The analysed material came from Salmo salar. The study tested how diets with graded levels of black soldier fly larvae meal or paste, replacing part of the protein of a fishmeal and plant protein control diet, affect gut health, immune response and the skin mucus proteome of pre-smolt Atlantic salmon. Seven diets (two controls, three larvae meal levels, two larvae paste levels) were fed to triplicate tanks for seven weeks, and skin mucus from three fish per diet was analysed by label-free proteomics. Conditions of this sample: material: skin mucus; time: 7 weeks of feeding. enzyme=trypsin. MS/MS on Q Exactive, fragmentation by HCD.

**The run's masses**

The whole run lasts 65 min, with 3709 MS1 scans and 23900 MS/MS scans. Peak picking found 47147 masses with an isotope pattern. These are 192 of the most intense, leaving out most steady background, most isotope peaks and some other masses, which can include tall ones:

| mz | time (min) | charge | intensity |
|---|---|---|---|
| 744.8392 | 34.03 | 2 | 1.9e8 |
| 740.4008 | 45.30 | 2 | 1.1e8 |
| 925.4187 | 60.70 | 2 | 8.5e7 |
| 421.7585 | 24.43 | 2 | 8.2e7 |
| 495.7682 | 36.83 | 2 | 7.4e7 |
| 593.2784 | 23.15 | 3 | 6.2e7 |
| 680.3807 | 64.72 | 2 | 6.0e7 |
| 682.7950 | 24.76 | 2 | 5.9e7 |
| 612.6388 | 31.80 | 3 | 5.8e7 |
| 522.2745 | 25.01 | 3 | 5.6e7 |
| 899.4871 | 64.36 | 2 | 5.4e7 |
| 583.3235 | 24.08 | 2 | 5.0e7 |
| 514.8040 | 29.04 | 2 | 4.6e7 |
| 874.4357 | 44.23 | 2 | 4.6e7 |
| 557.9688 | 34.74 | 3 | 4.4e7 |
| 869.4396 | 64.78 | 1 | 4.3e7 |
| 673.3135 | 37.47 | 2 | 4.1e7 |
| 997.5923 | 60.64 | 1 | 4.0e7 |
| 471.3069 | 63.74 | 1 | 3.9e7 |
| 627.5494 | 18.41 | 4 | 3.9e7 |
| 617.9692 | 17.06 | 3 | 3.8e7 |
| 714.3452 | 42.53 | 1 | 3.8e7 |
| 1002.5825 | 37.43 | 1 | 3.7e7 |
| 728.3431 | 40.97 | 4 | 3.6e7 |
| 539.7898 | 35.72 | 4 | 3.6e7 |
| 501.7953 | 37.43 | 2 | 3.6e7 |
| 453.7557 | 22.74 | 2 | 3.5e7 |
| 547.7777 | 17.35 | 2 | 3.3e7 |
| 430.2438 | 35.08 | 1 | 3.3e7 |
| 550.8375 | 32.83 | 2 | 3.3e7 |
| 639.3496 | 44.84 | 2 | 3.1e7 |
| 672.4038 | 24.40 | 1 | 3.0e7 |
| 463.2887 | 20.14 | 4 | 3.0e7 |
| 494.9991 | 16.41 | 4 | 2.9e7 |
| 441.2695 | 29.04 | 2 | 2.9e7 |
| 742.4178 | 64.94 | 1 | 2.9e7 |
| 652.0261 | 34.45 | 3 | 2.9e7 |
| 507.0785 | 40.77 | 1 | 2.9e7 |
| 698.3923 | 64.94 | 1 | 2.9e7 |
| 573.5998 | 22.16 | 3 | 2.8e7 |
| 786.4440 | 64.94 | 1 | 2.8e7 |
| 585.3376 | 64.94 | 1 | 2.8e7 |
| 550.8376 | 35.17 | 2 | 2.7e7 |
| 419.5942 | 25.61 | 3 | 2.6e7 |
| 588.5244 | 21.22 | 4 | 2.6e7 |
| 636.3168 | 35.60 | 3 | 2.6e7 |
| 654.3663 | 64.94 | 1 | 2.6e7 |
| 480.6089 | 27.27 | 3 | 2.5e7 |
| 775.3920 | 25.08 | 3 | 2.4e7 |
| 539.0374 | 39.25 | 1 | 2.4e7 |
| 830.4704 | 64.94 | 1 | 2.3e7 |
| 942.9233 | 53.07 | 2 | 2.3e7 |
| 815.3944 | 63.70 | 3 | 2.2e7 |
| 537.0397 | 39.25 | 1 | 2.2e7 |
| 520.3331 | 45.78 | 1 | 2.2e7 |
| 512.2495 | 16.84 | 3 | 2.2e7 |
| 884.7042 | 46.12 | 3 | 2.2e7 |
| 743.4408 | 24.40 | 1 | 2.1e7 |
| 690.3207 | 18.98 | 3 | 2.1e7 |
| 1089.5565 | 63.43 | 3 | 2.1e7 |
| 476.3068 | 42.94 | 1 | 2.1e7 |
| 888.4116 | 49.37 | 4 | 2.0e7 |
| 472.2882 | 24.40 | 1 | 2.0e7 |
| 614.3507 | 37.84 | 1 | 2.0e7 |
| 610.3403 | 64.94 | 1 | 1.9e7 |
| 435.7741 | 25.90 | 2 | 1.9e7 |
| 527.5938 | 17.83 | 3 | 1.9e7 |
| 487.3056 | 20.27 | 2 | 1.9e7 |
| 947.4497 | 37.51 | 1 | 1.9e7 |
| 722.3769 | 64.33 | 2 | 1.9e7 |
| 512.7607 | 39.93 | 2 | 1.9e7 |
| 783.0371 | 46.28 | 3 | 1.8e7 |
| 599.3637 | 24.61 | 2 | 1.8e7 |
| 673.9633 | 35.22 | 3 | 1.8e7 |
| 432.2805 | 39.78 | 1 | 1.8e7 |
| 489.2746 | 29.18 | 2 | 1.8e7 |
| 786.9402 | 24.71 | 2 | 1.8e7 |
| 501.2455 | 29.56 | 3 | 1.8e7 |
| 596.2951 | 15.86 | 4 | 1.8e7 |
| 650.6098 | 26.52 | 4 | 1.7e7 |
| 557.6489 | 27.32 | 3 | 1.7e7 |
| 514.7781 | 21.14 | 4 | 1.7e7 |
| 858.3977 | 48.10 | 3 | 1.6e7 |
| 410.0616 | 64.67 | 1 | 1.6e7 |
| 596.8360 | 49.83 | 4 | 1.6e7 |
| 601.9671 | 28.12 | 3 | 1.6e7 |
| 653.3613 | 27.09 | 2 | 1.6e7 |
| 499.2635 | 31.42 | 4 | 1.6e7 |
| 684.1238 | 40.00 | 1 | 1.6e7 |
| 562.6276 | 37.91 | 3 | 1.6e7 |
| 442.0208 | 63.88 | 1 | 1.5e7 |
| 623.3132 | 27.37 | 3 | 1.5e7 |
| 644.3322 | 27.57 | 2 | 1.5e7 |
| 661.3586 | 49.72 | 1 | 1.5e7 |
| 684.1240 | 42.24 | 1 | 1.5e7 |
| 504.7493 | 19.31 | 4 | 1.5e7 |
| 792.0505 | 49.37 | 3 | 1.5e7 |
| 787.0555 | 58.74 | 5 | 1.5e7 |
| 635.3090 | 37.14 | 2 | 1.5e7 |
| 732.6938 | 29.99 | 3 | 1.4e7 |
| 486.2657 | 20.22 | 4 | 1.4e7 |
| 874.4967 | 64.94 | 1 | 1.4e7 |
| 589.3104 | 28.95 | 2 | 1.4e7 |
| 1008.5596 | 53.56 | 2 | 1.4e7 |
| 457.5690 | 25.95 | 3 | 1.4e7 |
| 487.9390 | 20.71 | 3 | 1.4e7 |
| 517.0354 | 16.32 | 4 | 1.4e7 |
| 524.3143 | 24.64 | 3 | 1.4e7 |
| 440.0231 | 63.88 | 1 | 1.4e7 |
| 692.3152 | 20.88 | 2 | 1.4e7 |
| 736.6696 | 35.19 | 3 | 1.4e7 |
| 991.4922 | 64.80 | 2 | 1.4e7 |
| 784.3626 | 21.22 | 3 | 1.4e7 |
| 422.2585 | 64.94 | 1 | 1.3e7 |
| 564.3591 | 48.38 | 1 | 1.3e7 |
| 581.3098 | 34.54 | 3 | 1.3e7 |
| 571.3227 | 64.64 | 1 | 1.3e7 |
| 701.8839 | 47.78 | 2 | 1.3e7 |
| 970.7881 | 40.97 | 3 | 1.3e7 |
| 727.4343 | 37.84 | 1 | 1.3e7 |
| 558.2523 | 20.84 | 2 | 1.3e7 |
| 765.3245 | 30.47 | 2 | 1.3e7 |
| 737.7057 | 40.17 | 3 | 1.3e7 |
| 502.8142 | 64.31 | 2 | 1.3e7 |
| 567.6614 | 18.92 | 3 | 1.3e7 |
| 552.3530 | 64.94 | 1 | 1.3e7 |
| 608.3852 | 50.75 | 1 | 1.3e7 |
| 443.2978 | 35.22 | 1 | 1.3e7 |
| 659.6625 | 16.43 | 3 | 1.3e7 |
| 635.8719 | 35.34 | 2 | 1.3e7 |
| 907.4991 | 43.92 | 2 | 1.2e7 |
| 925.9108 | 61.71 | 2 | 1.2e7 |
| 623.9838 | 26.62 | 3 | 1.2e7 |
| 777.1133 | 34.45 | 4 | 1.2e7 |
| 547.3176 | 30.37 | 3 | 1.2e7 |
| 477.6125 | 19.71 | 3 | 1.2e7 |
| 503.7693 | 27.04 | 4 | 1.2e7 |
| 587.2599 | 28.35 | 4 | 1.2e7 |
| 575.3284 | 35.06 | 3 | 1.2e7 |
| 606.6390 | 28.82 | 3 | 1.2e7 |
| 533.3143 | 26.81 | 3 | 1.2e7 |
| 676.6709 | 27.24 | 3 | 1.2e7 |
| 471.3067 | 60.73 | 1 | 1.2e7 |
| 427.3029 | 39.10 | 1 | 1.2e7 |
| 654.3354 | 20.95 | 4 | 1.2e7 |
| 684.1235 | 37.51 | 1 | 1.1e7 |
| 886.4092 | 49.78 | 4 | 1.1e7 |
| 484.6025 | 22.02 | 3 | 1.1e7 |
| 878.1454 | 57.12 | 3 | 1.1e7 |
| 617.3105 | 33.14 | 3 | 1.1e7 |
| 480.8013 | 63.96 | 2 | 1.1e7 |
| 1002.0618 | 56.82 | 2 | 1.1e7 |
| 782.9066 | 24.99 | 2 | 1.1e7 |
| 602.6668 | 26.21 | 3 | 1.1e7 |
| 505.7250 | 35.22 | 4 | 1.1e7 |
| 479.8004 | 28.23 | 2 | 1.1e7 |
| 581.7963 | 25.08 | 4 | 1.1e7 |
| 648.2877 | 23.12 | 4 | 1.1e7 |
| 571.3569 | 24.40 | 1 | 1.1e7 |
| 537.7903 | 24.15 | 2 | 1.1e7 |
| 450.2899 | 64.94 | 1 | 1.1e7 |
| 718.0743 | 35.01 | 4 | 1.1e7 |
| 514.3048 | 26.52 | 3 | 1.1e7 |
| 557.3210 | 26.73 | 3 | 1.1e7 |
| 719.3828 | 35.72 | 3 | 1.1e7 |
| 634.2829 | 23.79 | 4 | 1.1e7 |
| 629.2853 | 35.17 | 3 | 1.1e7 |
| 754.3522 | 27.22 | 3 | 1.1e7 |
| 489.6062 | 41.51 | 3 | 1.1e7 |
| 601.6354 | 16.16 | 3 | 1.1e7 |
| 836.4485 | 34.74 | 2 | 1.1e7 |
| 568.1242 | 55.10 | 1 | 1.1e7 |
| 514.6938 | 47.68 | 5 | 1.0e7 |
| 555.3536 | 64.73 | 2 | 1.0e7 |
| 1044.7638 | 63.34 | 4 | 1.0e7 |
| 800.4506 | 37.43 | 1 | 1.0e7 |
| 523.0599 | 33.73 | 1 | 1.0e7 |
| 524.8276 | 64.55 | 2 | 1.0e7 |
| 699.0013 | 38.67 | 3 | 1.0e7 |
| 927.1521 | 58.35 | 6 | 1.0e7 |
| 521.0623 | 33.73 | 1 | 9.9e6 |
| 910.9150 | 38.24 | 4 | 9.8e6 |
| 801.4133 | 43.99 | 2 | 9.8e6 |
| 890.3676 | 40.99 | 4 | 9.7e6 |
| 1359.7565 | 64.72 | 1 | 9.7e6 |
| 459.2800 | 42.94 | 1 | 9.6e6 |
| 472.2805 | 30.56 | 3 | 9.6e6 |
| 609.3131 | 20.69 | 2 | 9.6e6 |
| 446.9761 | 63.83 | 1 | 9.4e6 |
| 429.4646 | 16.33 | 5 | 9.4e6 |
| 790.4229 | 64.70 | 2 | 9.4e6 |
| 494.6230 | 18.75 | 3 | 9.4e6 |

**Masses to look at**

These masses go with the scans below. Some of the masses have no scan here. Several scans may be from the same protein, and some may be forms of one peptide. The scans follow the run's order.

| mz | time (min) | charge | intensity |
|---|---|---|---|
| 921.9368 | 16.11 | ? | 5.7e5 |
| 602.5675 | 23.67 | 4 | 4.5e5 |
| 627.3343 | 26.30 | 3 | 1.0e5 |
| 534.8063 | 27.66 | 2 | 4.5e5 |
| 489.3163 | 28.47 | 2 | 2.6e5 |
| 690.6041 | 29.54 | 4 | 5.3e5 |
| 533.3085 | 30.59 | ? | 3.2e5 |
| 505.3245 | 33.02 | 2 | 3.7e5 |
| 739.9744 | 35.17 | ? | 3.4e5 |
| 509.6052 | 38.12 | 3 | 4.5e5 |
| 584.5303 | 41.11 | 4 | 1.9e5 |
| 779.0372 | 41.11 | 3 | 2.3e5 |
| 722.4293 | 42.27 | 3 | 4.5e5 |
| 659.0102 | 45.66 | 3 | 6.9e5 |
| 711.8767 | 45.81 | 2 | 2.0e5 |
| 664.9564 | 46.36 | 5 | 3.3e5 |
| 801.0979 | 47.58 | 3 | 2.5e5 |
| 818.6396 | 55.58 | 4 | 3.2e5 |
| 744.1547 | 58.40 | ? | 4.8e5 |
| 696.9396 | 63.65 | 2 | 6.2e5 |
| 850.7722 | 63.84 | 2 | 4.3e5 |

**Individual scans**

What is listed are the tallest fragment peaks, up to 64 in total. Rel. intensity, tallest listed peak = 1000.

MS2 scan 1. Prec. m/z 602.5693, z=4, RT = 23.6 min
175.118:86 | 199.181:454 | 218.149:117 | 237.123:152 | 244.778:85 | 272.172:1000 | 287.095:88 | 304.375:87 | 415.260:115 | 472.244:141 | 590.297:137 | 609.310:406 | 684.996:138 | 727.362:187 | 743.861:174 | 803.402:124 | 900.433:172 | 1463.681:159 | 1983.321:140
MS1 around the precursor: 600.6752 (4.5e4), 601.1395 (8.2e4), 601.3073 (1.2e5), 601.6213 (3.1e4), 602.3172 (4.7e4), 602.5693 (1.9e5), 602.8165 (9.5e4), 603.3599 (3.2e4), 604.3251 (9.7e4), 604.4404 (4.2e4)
Match: IIKEVAHELEESKYQHAEPR picked at isotope +1
Match probability: 90%
Source protein: AMP deaminase (LOC106561496, A0A1S3KQY5)
Explained peaks: 175.118 y1; 199.181 a2; 272.172 y2; 609.310 y5; 727.362 y18^3+; 743.861 y12^2+; 900.433 y7

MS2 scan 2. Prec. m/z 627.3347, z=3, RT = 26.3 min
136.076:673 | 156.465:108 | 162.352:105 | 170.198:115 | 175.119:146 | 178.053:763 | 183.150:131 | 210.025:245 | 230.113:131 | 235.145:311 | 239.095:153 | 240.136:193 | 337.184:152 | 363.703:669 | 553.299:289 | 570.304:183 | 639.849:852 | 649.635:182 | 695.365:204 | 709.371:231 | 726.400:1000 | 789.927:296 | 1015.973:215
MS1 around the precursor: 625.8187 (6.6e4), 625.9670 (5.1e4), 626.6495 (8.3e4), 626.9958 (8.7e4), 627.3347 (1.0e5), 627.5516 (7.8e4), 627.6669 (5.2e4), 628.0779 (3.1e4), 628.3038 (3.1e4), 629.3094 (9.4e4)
Match: GGSVATQPLNLDPSNRPR picked at isotope +1
Match probability: 60%
Source protein: N-acylneuraminate cytidylyltransferase-like (LOC106597441, A0AC58VHU2), if the peptide is right
Explained peaks: 175.119 y1; 230.113 TQ internal; 363.703 y6^2+; 553.299 PLNLD internal; 639.849 y11^2+; 695.365 y12-NH3^2+; 709.371 y6-NH3; 726.400 y6; 789.927 y14^2+

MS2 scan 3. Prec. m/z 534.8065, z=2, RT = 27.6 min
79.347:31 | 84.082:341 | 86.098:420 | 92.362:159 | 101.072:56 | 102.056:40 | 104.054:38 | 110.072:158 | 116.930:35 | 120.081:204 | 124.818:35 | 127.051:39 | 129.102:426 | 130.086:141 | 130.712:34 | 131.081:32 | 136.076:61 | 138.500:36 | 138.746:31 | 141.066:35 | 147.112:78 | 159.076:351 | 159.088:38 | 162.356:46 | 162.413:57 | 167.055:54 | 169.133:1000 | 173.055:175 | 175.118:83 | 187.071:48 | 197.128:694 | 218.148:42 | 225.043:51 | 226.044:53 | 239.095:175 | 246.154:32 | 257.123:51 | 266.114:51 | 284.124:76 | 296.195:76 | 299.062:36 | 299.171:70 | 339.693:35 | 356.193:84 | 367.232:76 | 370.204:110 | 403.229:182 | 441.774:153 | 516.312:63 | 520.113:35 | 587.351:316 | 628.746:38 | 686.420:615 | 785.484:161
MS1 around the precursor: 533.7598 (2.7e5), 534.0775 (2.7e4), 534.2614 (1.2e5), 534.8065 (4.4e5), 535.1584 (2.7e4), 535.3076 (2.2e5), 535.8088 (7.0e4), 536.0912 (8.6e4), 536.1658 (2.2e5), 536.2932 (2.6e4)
Match: DAPVVAINAAK
Match probability: 99%
Source protein: N-acylneuraminate cytidylyltransferase-like (LOC106597441, A0AC58VHU2)
Explained peaks: 84.082 K-NH3 immonium; 86.098 L/I immonium; 129.102 y1-H2O; 130.086 y1-NH3; 147.112 y1; 159.076 a2; 187.071 b2; 218.148 y2; 257.123 NAA internal; 266.114 b3-H2O; 284.124 b3; 296.195 PVV internal; 299.171 AIN internal; 367.232 APVV internal; 370.204 AINA internal; 403.229 y4; 441.774 y9^2+; 516.312 y5; 587.351 y6; 686.420 y7; 785.484 y8

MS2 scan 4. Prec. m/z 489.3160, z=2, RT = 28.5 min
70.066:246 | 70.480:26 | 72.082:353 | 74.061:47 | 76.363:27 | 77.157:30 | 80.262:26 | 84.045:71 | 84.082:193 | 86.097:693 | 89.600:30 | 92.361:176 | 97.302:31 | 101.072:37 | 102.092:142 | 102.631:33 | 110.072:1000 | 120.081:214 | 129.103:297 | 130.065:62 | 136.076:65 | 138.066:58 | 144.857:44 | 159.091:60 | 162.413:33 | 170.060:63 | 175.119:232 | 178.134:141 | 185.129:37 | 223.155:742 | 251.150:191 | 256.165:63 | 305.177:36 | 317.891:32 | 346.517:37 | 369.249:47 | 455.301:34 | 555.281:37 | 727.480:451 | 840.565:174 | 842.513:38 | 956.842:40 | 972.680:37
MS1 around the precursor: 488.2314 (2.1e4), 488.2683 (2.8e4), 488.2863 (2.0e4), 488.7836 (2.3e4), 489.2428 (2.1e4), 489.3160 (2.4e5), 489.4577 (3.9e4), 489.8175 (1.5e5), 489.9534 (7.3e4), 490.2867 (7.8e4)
Match: HIAALILAR
Match probability: 90%
Source protein: N-acylneuraminate cytidylyltransferase-like (LOC106597441, A0AC58VHU2)
Explained peaks: 86.097 L/I immonium; 110.072 H immonium; 175.119 y1; 185.129 IA internal; 223.155 a2; 251.150 b2; 256.165 IAA internal; 369.249 IAAL internal; 455.301 y4-NH3; 727.480 y7; 840.565 y8

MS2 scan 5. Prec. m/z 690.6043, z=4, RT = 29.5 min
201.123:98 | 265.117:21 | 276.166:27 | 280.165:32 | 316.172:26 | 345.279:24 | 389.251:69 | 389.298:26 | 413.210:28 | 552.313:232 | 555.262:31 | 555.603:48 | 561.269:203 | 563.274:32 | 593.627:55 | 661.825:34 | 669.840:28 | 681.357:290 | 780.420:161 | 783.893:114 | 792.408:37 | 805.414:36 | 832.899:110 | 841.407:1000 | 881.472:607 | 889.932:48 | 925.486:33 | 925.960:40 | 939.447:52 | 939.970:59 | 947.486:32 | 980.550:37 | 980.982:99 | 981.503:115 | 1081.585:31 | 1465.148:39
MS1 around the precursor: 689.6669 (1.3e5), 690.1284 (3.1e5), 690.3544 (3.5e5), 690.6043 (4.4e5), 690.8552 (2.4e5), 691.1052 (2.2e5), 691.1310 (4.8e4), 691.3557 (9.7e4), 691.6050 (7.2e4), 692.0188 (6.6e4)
Match: ARVEC[Carbamidomethyl]QSHRLTVEDPVTVEYITR picked at isotope +1
Match probability: 99%
Source protein: Proteasome subunit alpha type (PSA7, B5DGU6)
Explained peaks: 201.123 TV internal; 276.166 y2; 389.251 y3; 413.210 b10^3+; 552.313 y4; 561.269 b14^3+; 593.627 b15^3+; 669.840 b11^2+; 681.357 y5; 780.420 y6; 783.893 b13^2+; 832.899 b14-NH3^2+; 841.407 b14^2+; 881.472 y7; 889.932 b15^2+; 980.550 y8; 980.982 b17-H2O^2+

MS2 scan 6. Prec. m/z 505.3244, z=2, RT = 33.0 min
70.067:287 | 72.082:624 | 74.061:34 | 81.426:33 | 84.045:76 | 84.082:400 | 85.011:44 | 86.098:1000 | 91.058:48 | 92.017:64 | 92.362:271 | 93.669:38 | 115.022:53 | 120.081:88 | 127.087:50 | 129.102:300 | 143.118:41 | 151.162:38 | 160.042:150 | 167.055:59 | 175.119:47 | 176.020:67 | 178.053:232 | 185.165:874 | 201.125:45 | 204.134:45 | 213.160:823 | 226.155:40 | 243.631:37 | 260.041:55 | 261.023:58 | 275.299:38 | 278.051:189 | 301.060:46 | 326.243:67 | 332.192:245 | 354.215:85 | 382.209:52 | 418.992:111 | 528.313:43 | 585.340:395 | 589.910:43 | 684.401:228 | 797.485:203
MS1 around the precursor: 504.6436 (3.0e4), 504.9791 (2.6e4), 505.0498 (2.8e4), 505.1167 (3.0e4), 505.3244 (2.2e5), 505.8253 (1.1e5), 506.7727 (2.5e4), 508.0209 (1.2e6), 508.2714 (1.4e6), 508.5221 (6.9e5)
Match: VLLVGPVGAGK
Match probability: 99%
Source protein: Interferon-induced protein 44-like isoform X1 (LOC106575246, A0A1S3MVH4)
Explained peaks: 70.067 P immonium; 72.082 V immonium; 84.082 K-NH3 immonium; 86.098 L/I immonium; 129.102 y1-H2O; 185.165 a2; 204.134 y2; 213.160 b2; 326.243 b3; 332.192 y4; 382.209 PVGAG internal; 528.313 y6; 585.340 y7; 684.401 y8; 797.485 y9

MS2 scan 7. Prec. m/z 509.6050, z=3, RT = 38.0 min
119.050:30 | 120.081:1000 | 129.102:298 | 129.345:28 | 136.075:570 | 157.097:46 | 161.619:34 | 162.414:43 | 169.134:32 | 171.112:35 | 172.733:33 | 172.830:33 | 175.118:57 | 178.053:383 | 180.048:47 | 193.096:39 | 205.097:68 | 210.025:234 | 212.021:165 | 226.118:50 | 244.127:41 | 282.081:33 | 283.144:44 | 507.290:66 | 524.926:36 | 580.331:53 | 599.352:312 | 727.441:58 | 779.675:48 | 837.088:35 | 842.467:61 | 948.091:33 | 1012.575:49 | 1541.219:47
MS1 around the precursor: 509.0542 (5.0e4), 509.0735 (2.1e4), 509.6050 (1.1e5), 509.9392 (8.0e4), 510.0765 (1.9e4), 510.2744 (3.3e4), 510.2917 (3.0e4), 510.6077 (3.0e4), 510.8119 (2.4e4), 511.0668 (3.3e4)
Match: FGYFGLDKPEVVR
Match probability: 99%
Source protein: N-acylneuraminate cytidylyltransferase-like (LOC106597441, A0AC58VHU2)
Explained peaks: 120.081 F immonium; 136.075 Y immonium; 171.112 GL internal; 175.118 y1; 205.097 b2; 244.127 DK internal; 580.331 y10^2+; 599.352 y5; 727.441 y6; 842.467 y7; 1012.575 y9

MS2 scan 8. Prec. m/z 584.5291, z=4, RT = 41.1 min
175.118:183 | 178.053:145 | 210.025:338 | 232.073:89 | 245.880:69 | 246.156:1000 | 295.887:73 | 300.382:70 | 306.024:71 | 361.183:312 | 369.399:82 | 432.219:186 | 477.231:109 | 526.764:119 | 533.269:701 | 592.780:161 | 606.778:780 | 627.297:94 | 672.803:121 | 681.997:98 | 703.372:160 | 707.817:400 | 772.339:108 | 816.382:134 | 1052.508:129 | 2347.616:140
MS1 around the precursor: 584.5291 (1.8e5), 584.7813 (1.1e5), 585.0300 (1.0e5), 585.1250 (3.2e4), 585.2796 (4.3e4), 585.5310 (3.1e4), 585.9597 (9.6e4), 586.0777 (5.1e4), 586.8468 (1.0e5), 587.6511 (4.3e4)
Match: KIC[Carbamidomethyl]ALDDHVC[Carbamidomethyl]MAFAGLTADAR
Match probability: 99%
Source protein: Proteasome subunit alpha type (PSA7, B5DGU6)
Explained peaks: 175.118 y1; 232.073 C[Carbamidomethyl]A internal; 246.156 y2; 361.183 y3; 432.219 y4; 477.231 b8^2+; 526.764 b9^2+; 533.269 y5; 606.778 b10^2+; 703.372 y7; 707.817 b12^2+; 772.339 b13-H2O^2+; 816.382 b7; 1052.508 b9

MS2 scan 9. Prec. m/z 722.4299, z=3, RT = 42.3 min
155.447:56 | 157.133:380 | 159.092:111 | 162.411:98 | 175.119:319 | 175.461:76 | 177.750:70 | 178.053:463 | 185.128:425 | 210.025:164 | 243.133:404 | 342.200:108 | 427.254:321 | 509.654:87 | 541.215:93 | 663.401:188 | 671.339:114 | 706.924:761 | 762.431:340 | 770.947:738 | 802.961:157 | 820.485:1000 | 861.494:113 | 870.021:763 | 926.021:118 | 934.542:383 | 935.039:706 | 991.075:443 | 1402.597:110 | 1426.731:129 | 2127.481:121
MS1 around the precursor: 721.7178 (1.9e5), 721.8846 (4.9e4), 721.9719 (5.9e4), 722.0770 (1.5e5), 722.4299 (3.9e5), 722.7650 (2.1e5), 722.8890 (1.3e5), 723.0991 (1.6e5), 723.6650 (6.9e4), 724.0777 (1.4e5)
Match: ALLEVVQSGGKNIELAVIRR
Match probability: 90%
Source protein: Proteasome subunit alpha type (PSA7, B5DGU6)
Explained peaks: 157.133 a2; 175.119 y1; 185.128 b2; 243.133 LE internal; 342.200 LEV internal; 427.254 b4; 663.401 y12^2+; 706.924 y13^2+; 762.431 y14-NH3^2+; 770.947 y14^2+; 802.961 b16-H2O^2+; 820.485 y15^2+; 861.494 b17^2+; 870.021 y16^2+; 926.021 y17-NH3^2+; 934.542 y17^2+; 935.039 y17^2+ isotope; 991.075 y18^2+

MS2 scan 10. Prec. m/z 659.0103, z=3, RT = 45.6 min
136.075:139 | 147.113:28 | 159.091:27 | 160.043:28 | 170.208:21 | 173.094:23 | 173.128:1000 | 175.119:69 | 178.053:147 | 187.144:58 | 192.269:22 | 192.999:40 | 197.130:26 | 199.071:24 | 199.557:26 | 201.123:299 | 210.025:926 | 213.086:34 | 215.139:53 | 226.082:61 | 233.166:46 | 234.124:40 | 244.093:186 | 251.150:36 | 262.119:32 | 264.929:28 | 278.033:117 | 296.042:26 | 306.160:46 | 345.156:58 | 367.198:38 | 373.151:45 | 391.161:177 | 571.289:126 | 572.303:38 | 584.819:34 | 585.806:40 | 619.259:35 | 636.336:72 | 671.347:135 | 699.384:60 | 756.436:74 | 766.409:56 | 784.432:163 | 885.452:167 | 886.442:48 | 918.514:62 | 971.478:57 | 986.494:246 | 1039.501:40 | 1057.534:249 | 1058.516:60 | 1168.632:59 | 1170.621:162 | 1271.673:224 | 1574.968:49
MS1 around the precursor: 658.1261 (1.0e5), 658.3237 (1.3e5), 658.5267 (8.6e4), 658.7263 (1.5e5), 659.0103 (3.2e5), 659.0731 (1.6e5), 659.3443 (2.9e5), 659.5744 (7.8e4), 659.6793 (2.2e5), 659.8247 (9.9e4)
Match: TVENFITLATGEKGFGYK
Match probability: 99%
Source protein: Peptidyl-prolyl cis-trans isomerase (PPIB, B5X8F5)
Explained peaks: 136.075 Y immonium; 147.113 y1; 173.094 AT internal; 173.128 a2; 187.144 IT-CO internal; 197.130 IT-H2O internal; 201.123 b2; 215.139 IT internal; 226.082 EN-H2O internal; 234.124 NF-CO internal; 244.093 EN internal; 262.119 NF internal; 367.198 y3; 373.151 ENF-H2O internal; 391.161 ENF internal; 571.289 y5; 585.806 y11^2+; 636.336 y12^2+; 699.384 y6; 766.409 y14^2+; 885.452 y8; 986.494 y9; 1057.534 y10; 1170.621 y11; 1271.673 y12

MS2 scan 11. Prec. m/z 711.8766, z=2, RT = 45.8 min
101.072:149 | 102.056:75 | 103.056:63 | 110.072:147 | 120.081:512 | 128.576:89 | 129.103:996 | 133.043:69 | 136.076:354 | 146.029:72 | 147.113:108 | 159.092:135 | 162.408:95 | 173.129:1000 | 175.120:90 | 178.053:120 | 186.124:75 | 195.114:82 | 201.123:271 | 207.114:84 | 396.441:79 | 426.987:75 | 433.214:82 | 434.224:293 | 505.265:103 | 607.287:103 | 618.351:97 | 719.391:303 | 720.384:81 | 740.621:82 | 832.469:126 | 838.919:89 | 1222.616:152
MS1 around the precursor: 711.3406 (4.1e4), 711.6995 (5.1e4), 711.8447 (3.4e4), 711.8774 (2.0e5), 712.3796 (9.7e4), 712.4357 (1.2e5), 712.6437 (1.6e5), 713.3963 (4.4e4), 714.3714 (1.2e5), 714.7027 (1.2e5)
Relative to scan 10, the neutral mass is about 552.27 Da lighter. Shared peaks include scan 10's b2 and y1. Moved by the same mass: that scan's y9 to 434.224 (y4 here), y10 to 505.265 (y5 here), y11 to 618.351 (y6 here), y12 to 719.391 (y7 here).
Match: TVENFITLATGEK
Match probability: 99%
Source protein: Peptidyl-prolyl cis-trans isomerase (PPIB, B5X8F5)
Explained peaks: 102.056 E immonium; 120.081 F immonium; 129.103 y1-H2O; 147.113 y1; 173.129 a2; 201.123 b2; 434.224 y4; 505.265 y5; 618.351 y6; 719.391 y7; 832.469 y8; 1222.616 y11

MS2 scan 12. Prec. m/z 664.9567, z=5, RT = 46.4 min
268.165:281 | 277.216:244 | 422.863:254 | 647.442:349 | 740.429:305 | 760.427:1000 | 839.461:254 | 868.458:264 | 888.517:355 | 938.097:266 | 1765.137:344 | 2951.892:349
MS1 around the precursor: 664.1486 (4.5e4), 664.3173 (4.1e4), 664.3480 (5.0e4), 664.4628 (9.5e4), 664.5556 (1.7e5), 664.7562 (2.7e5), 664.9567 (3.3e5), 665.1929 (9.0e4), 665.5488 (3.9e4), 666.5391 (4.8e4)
Match: AITVFSPDGHLFQVEYAQEAVKKGSTAVGIR picked at isotope +2
Match probability: 60%
Source protein: Proteasome subunit alpha type (PSA7, B5DGU6), if the peptide is right
Explained peaks: 268.165 b3-H2O; 760.427 y8; 839.461 y16^2+; 868.458 y24^3+; 888.517 y9

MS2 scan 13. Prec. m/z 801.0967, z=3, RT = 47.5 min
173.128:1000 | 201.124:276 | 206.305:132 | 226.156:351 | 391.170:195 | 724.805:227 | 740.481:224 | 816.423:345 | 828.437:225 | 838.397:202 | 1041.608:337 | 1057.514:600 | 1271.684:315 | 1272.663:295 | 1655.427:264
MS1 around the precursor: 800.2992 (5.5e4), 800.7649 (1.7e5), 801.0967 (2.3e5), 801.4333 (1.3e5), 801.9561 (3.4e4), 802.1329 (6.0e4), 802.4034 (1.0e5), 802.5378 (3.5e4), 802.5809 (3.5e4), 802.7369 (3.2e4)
Match: TVPKTVENFITLATGEKGFGYK picked at isotope +1
Match probability: 55%
Source protein: Peptidyl-prolyl cis-trans isomerase (PPIB, B5X8F5), if the peptide is right
Explained peaks: 173.128 a2; 201.124 b2; 226.156 PK internal; 828.437 y7; 1057.514 y10; 1271.684 y12

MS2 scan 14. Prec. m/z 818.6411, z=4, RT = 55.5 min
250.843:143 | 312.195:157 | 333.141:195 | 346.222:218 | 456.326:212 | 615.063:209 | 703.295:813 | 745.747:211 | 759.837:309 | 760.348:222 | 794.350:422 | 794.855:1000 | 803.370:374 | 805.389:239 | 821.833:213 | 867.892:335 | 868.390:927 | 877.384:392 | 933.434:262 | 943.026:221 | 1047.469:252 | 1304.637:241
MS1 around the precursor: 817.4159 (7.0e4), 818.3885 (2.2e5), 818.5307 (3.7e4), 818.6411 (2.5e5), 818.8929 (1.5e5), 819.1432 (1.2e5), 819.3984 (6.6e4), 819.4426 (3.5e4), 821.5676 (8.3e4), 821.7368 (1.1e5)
Match: MAYRHETLC[Carbamidomethyl]NELSFLVEAVKTEASGTQGE picked at isotope +1
Match probability: 60%
Source protein: AMP deaminase (LOC106561496, A0A1S3KQY5), if the peptide is right
Explained peaks: 333.141 y3; 703.295 b11^2+; 759.837 b12^2+; 794.350 b13-H2O^2+; 794.855 b13-NH3^2+; 803.370 b13^2+; 867.892 b14-H2O^2+; 868.390 b14-NH3^2+; 933.434 b15^2+

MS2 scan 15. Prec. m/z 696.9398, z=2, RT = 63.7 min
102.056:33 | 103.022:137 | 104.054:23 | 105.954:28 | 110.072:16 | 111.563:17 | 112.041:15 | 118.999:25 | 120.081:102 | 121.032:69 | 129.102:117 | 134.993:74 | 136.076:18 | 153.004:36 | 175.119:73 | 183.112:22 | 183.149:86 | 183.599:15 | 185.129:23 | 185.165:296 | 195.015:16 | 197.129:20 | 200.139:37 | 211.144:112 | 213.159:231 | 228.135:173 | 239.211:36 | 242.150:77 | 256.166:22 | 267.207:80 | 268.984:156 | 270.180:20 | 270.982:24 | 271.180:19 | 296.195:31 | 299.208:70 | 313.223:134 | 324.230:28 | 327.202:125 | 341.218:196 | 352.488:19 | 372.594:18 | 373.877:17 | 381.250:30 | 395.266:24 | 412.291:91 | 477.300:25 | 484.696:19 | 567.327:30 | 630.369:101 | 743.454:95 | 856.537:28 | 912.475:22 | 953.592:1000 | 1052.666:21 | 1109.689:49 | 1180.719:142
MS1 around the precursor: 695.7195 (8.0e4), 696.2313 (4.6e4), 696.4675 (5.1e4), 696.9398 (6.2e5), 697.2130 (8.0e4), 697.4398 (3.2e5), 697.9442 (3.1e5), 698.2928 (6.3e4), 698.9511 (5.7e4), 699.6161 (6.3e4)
Match: VLAGVPLIGWVLR
Match probability: 99%
Source protein: N-acylneuraminate cytidylyltransferase-like (LOC106597441, A0AC58VHU2)
Explained peaks: 175.119 y1; 183.149 PL-CO internal; 185.129 LA internal; 185.165 a2; 197.129 VP internal; 211.144 PL internal; 213.159 b2; 228.135 AGV internal; 242.150 LAG internal; 271.180 y2-NH3; 313.223 a4; 324.230 PLI internal; 341.218 b4; 381.250 PLIG internal; 477.300 y8^2+; 567.327 PLIGW internal; 630.369 y5; 743.454 y6; 856.537 y7; 953.592 y8; 1052.666 y9; 1109.689 y10; 1180.719 y11

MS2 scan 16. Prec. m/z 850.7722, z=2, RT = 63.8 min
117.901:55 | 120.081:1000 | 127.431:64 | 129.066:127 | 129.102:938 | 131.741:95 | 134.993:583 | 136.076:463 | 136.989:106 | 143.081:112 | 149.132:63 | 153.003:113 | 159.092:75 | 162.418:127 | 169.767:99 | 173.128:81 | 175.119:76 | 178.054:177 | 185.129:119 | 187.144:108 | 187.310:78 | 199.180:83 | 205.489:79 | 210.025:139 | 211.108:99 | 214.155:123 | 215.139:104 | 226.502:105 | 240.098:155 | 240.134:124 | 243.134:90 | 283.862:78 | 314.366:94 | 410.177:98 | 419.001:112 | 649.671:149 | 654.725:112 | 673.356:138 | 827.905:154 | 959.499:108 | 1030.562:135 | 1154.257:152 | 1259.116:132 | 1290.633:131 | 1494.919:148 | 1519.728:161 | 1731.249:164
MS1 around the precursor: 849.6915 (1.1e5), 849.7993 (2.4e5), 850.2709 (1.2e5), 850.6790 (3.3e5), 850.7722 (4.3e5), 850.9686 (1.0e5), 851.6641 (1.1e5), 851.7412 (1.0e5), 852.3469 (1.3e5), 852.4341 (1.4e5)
Match: no reliable match

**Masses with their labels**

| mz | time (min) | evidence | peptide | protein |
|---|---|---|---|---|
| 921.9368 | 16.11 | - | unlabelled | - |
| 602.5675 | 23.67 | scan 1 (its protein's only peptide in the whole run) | IIKEVAHELEESKYQHAEPR picked at isotope +1 | AMP deaminase (A0A1S3KQY5) (rests on one peptide) |
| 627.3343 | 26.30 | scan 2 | GGSVATQPLNLDPSNRPR picked at isotope +1 (uncertain) | N-acylneuraminate cytidylyltransferase-like (A0AC58VHU2), if the peptide is right |
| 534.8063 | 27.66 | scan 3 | DAPVVAINAAK | N-acylneuraminate cytidylyltransferase-like (A0AC58VHU2) |
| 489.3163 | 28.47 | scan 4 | HIAALILAR | N-acylneuraminate cytidylyltransferase-like (A0AC58VHU2) |
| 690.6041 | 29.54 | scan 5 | ARVEC[Carbamidomethyl]QSHRLTVEDPVTVEYITR picked at isotope +1 | PSA7 |
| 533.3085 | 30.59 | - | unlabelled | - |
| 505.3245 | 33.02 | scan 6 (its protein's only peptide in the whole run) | VLLVGPVGAGK | Interferon-induced protein 44-like isoform X1 (A0A1S3MVH4) (rests on one peptide) |
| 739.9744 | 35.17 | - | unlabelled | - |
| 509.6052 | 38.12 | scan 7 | FGYFGLDKPEVVR | N-acylneuraminate cytidylyltransferase-like (A0AC58VHU2) |
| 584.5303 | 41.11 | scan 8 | KIC[Carbamidomethyl]ALDDHVC[Carbamidomethyl]MAFAGLTADAR | PSA7 |
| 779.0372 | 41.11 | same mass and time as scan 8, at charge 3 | KIC[Carbamidomethyl]ALDDHVC[Carbamidomethyl]MAFAGLTADAR | PSA7 |
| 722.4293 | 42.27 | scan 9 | ALLEVVQSGGKNIELAVIRR | PSA7 |
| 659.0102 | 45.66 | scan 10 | TVENFITLATGEKGFGYK | PPIB |
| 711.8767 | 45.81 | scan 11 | TVENFITLATGEK | PPIB |
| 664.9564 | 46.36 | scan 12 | AITVFSPDGHLFQVEYAQEAVKKGSTAVGIR picked at isotope +2 (uncertain) | PSA7, if the peptide is right |
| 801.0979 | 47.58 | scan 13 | TVPKTVENFITLATGEKGFGYK picked at isotope +1 (uncertain) | PPIB, if the peptide is right |
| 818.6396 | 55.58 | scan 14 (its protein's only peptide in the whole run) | MAYRHETLC[Carbamidomethyl]NELSFLVEAVKTEASGTQGE picked at isotope +1 (uncertain) | AMP deaminase (A0A1S3KQY5), if the peptide is right (rests on one peptide) |
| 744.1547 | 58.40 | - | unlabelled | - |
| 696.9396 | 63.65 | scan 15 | VLAGVPLIGWVLR | N-acylneuraminate cytidylyltransferase-like (A0AC58VHU2) |
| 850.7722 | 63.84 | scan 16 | unlabelled | - |

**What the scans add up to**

- Scans 3, 4, 7 and 15: 4 peptides of N-acylneuraminate cytidylyltransferase-like (LOC106597441, A0AC58VHU2). These scans cover residues 31-39, 52-64, 250-262 and 382-392 of its 432 residues. Scan 2 may belong here too.
- Scans 5, 8 and 9: 3 peptides of Proteasome subunit alpha type (PSA7, B5DGU6). These scans cover residues 63-83, 89-111 and 196-215 of its 251 residues. Scan 12 may belong here too.
- Scans 10 and 11: 2 peptides of Peptidyl-prolyl cis-trans isomerase (PPIB, B5X8F5). These scans cover residues 72-89 of its 216 residues. Scan 13 may belong here too.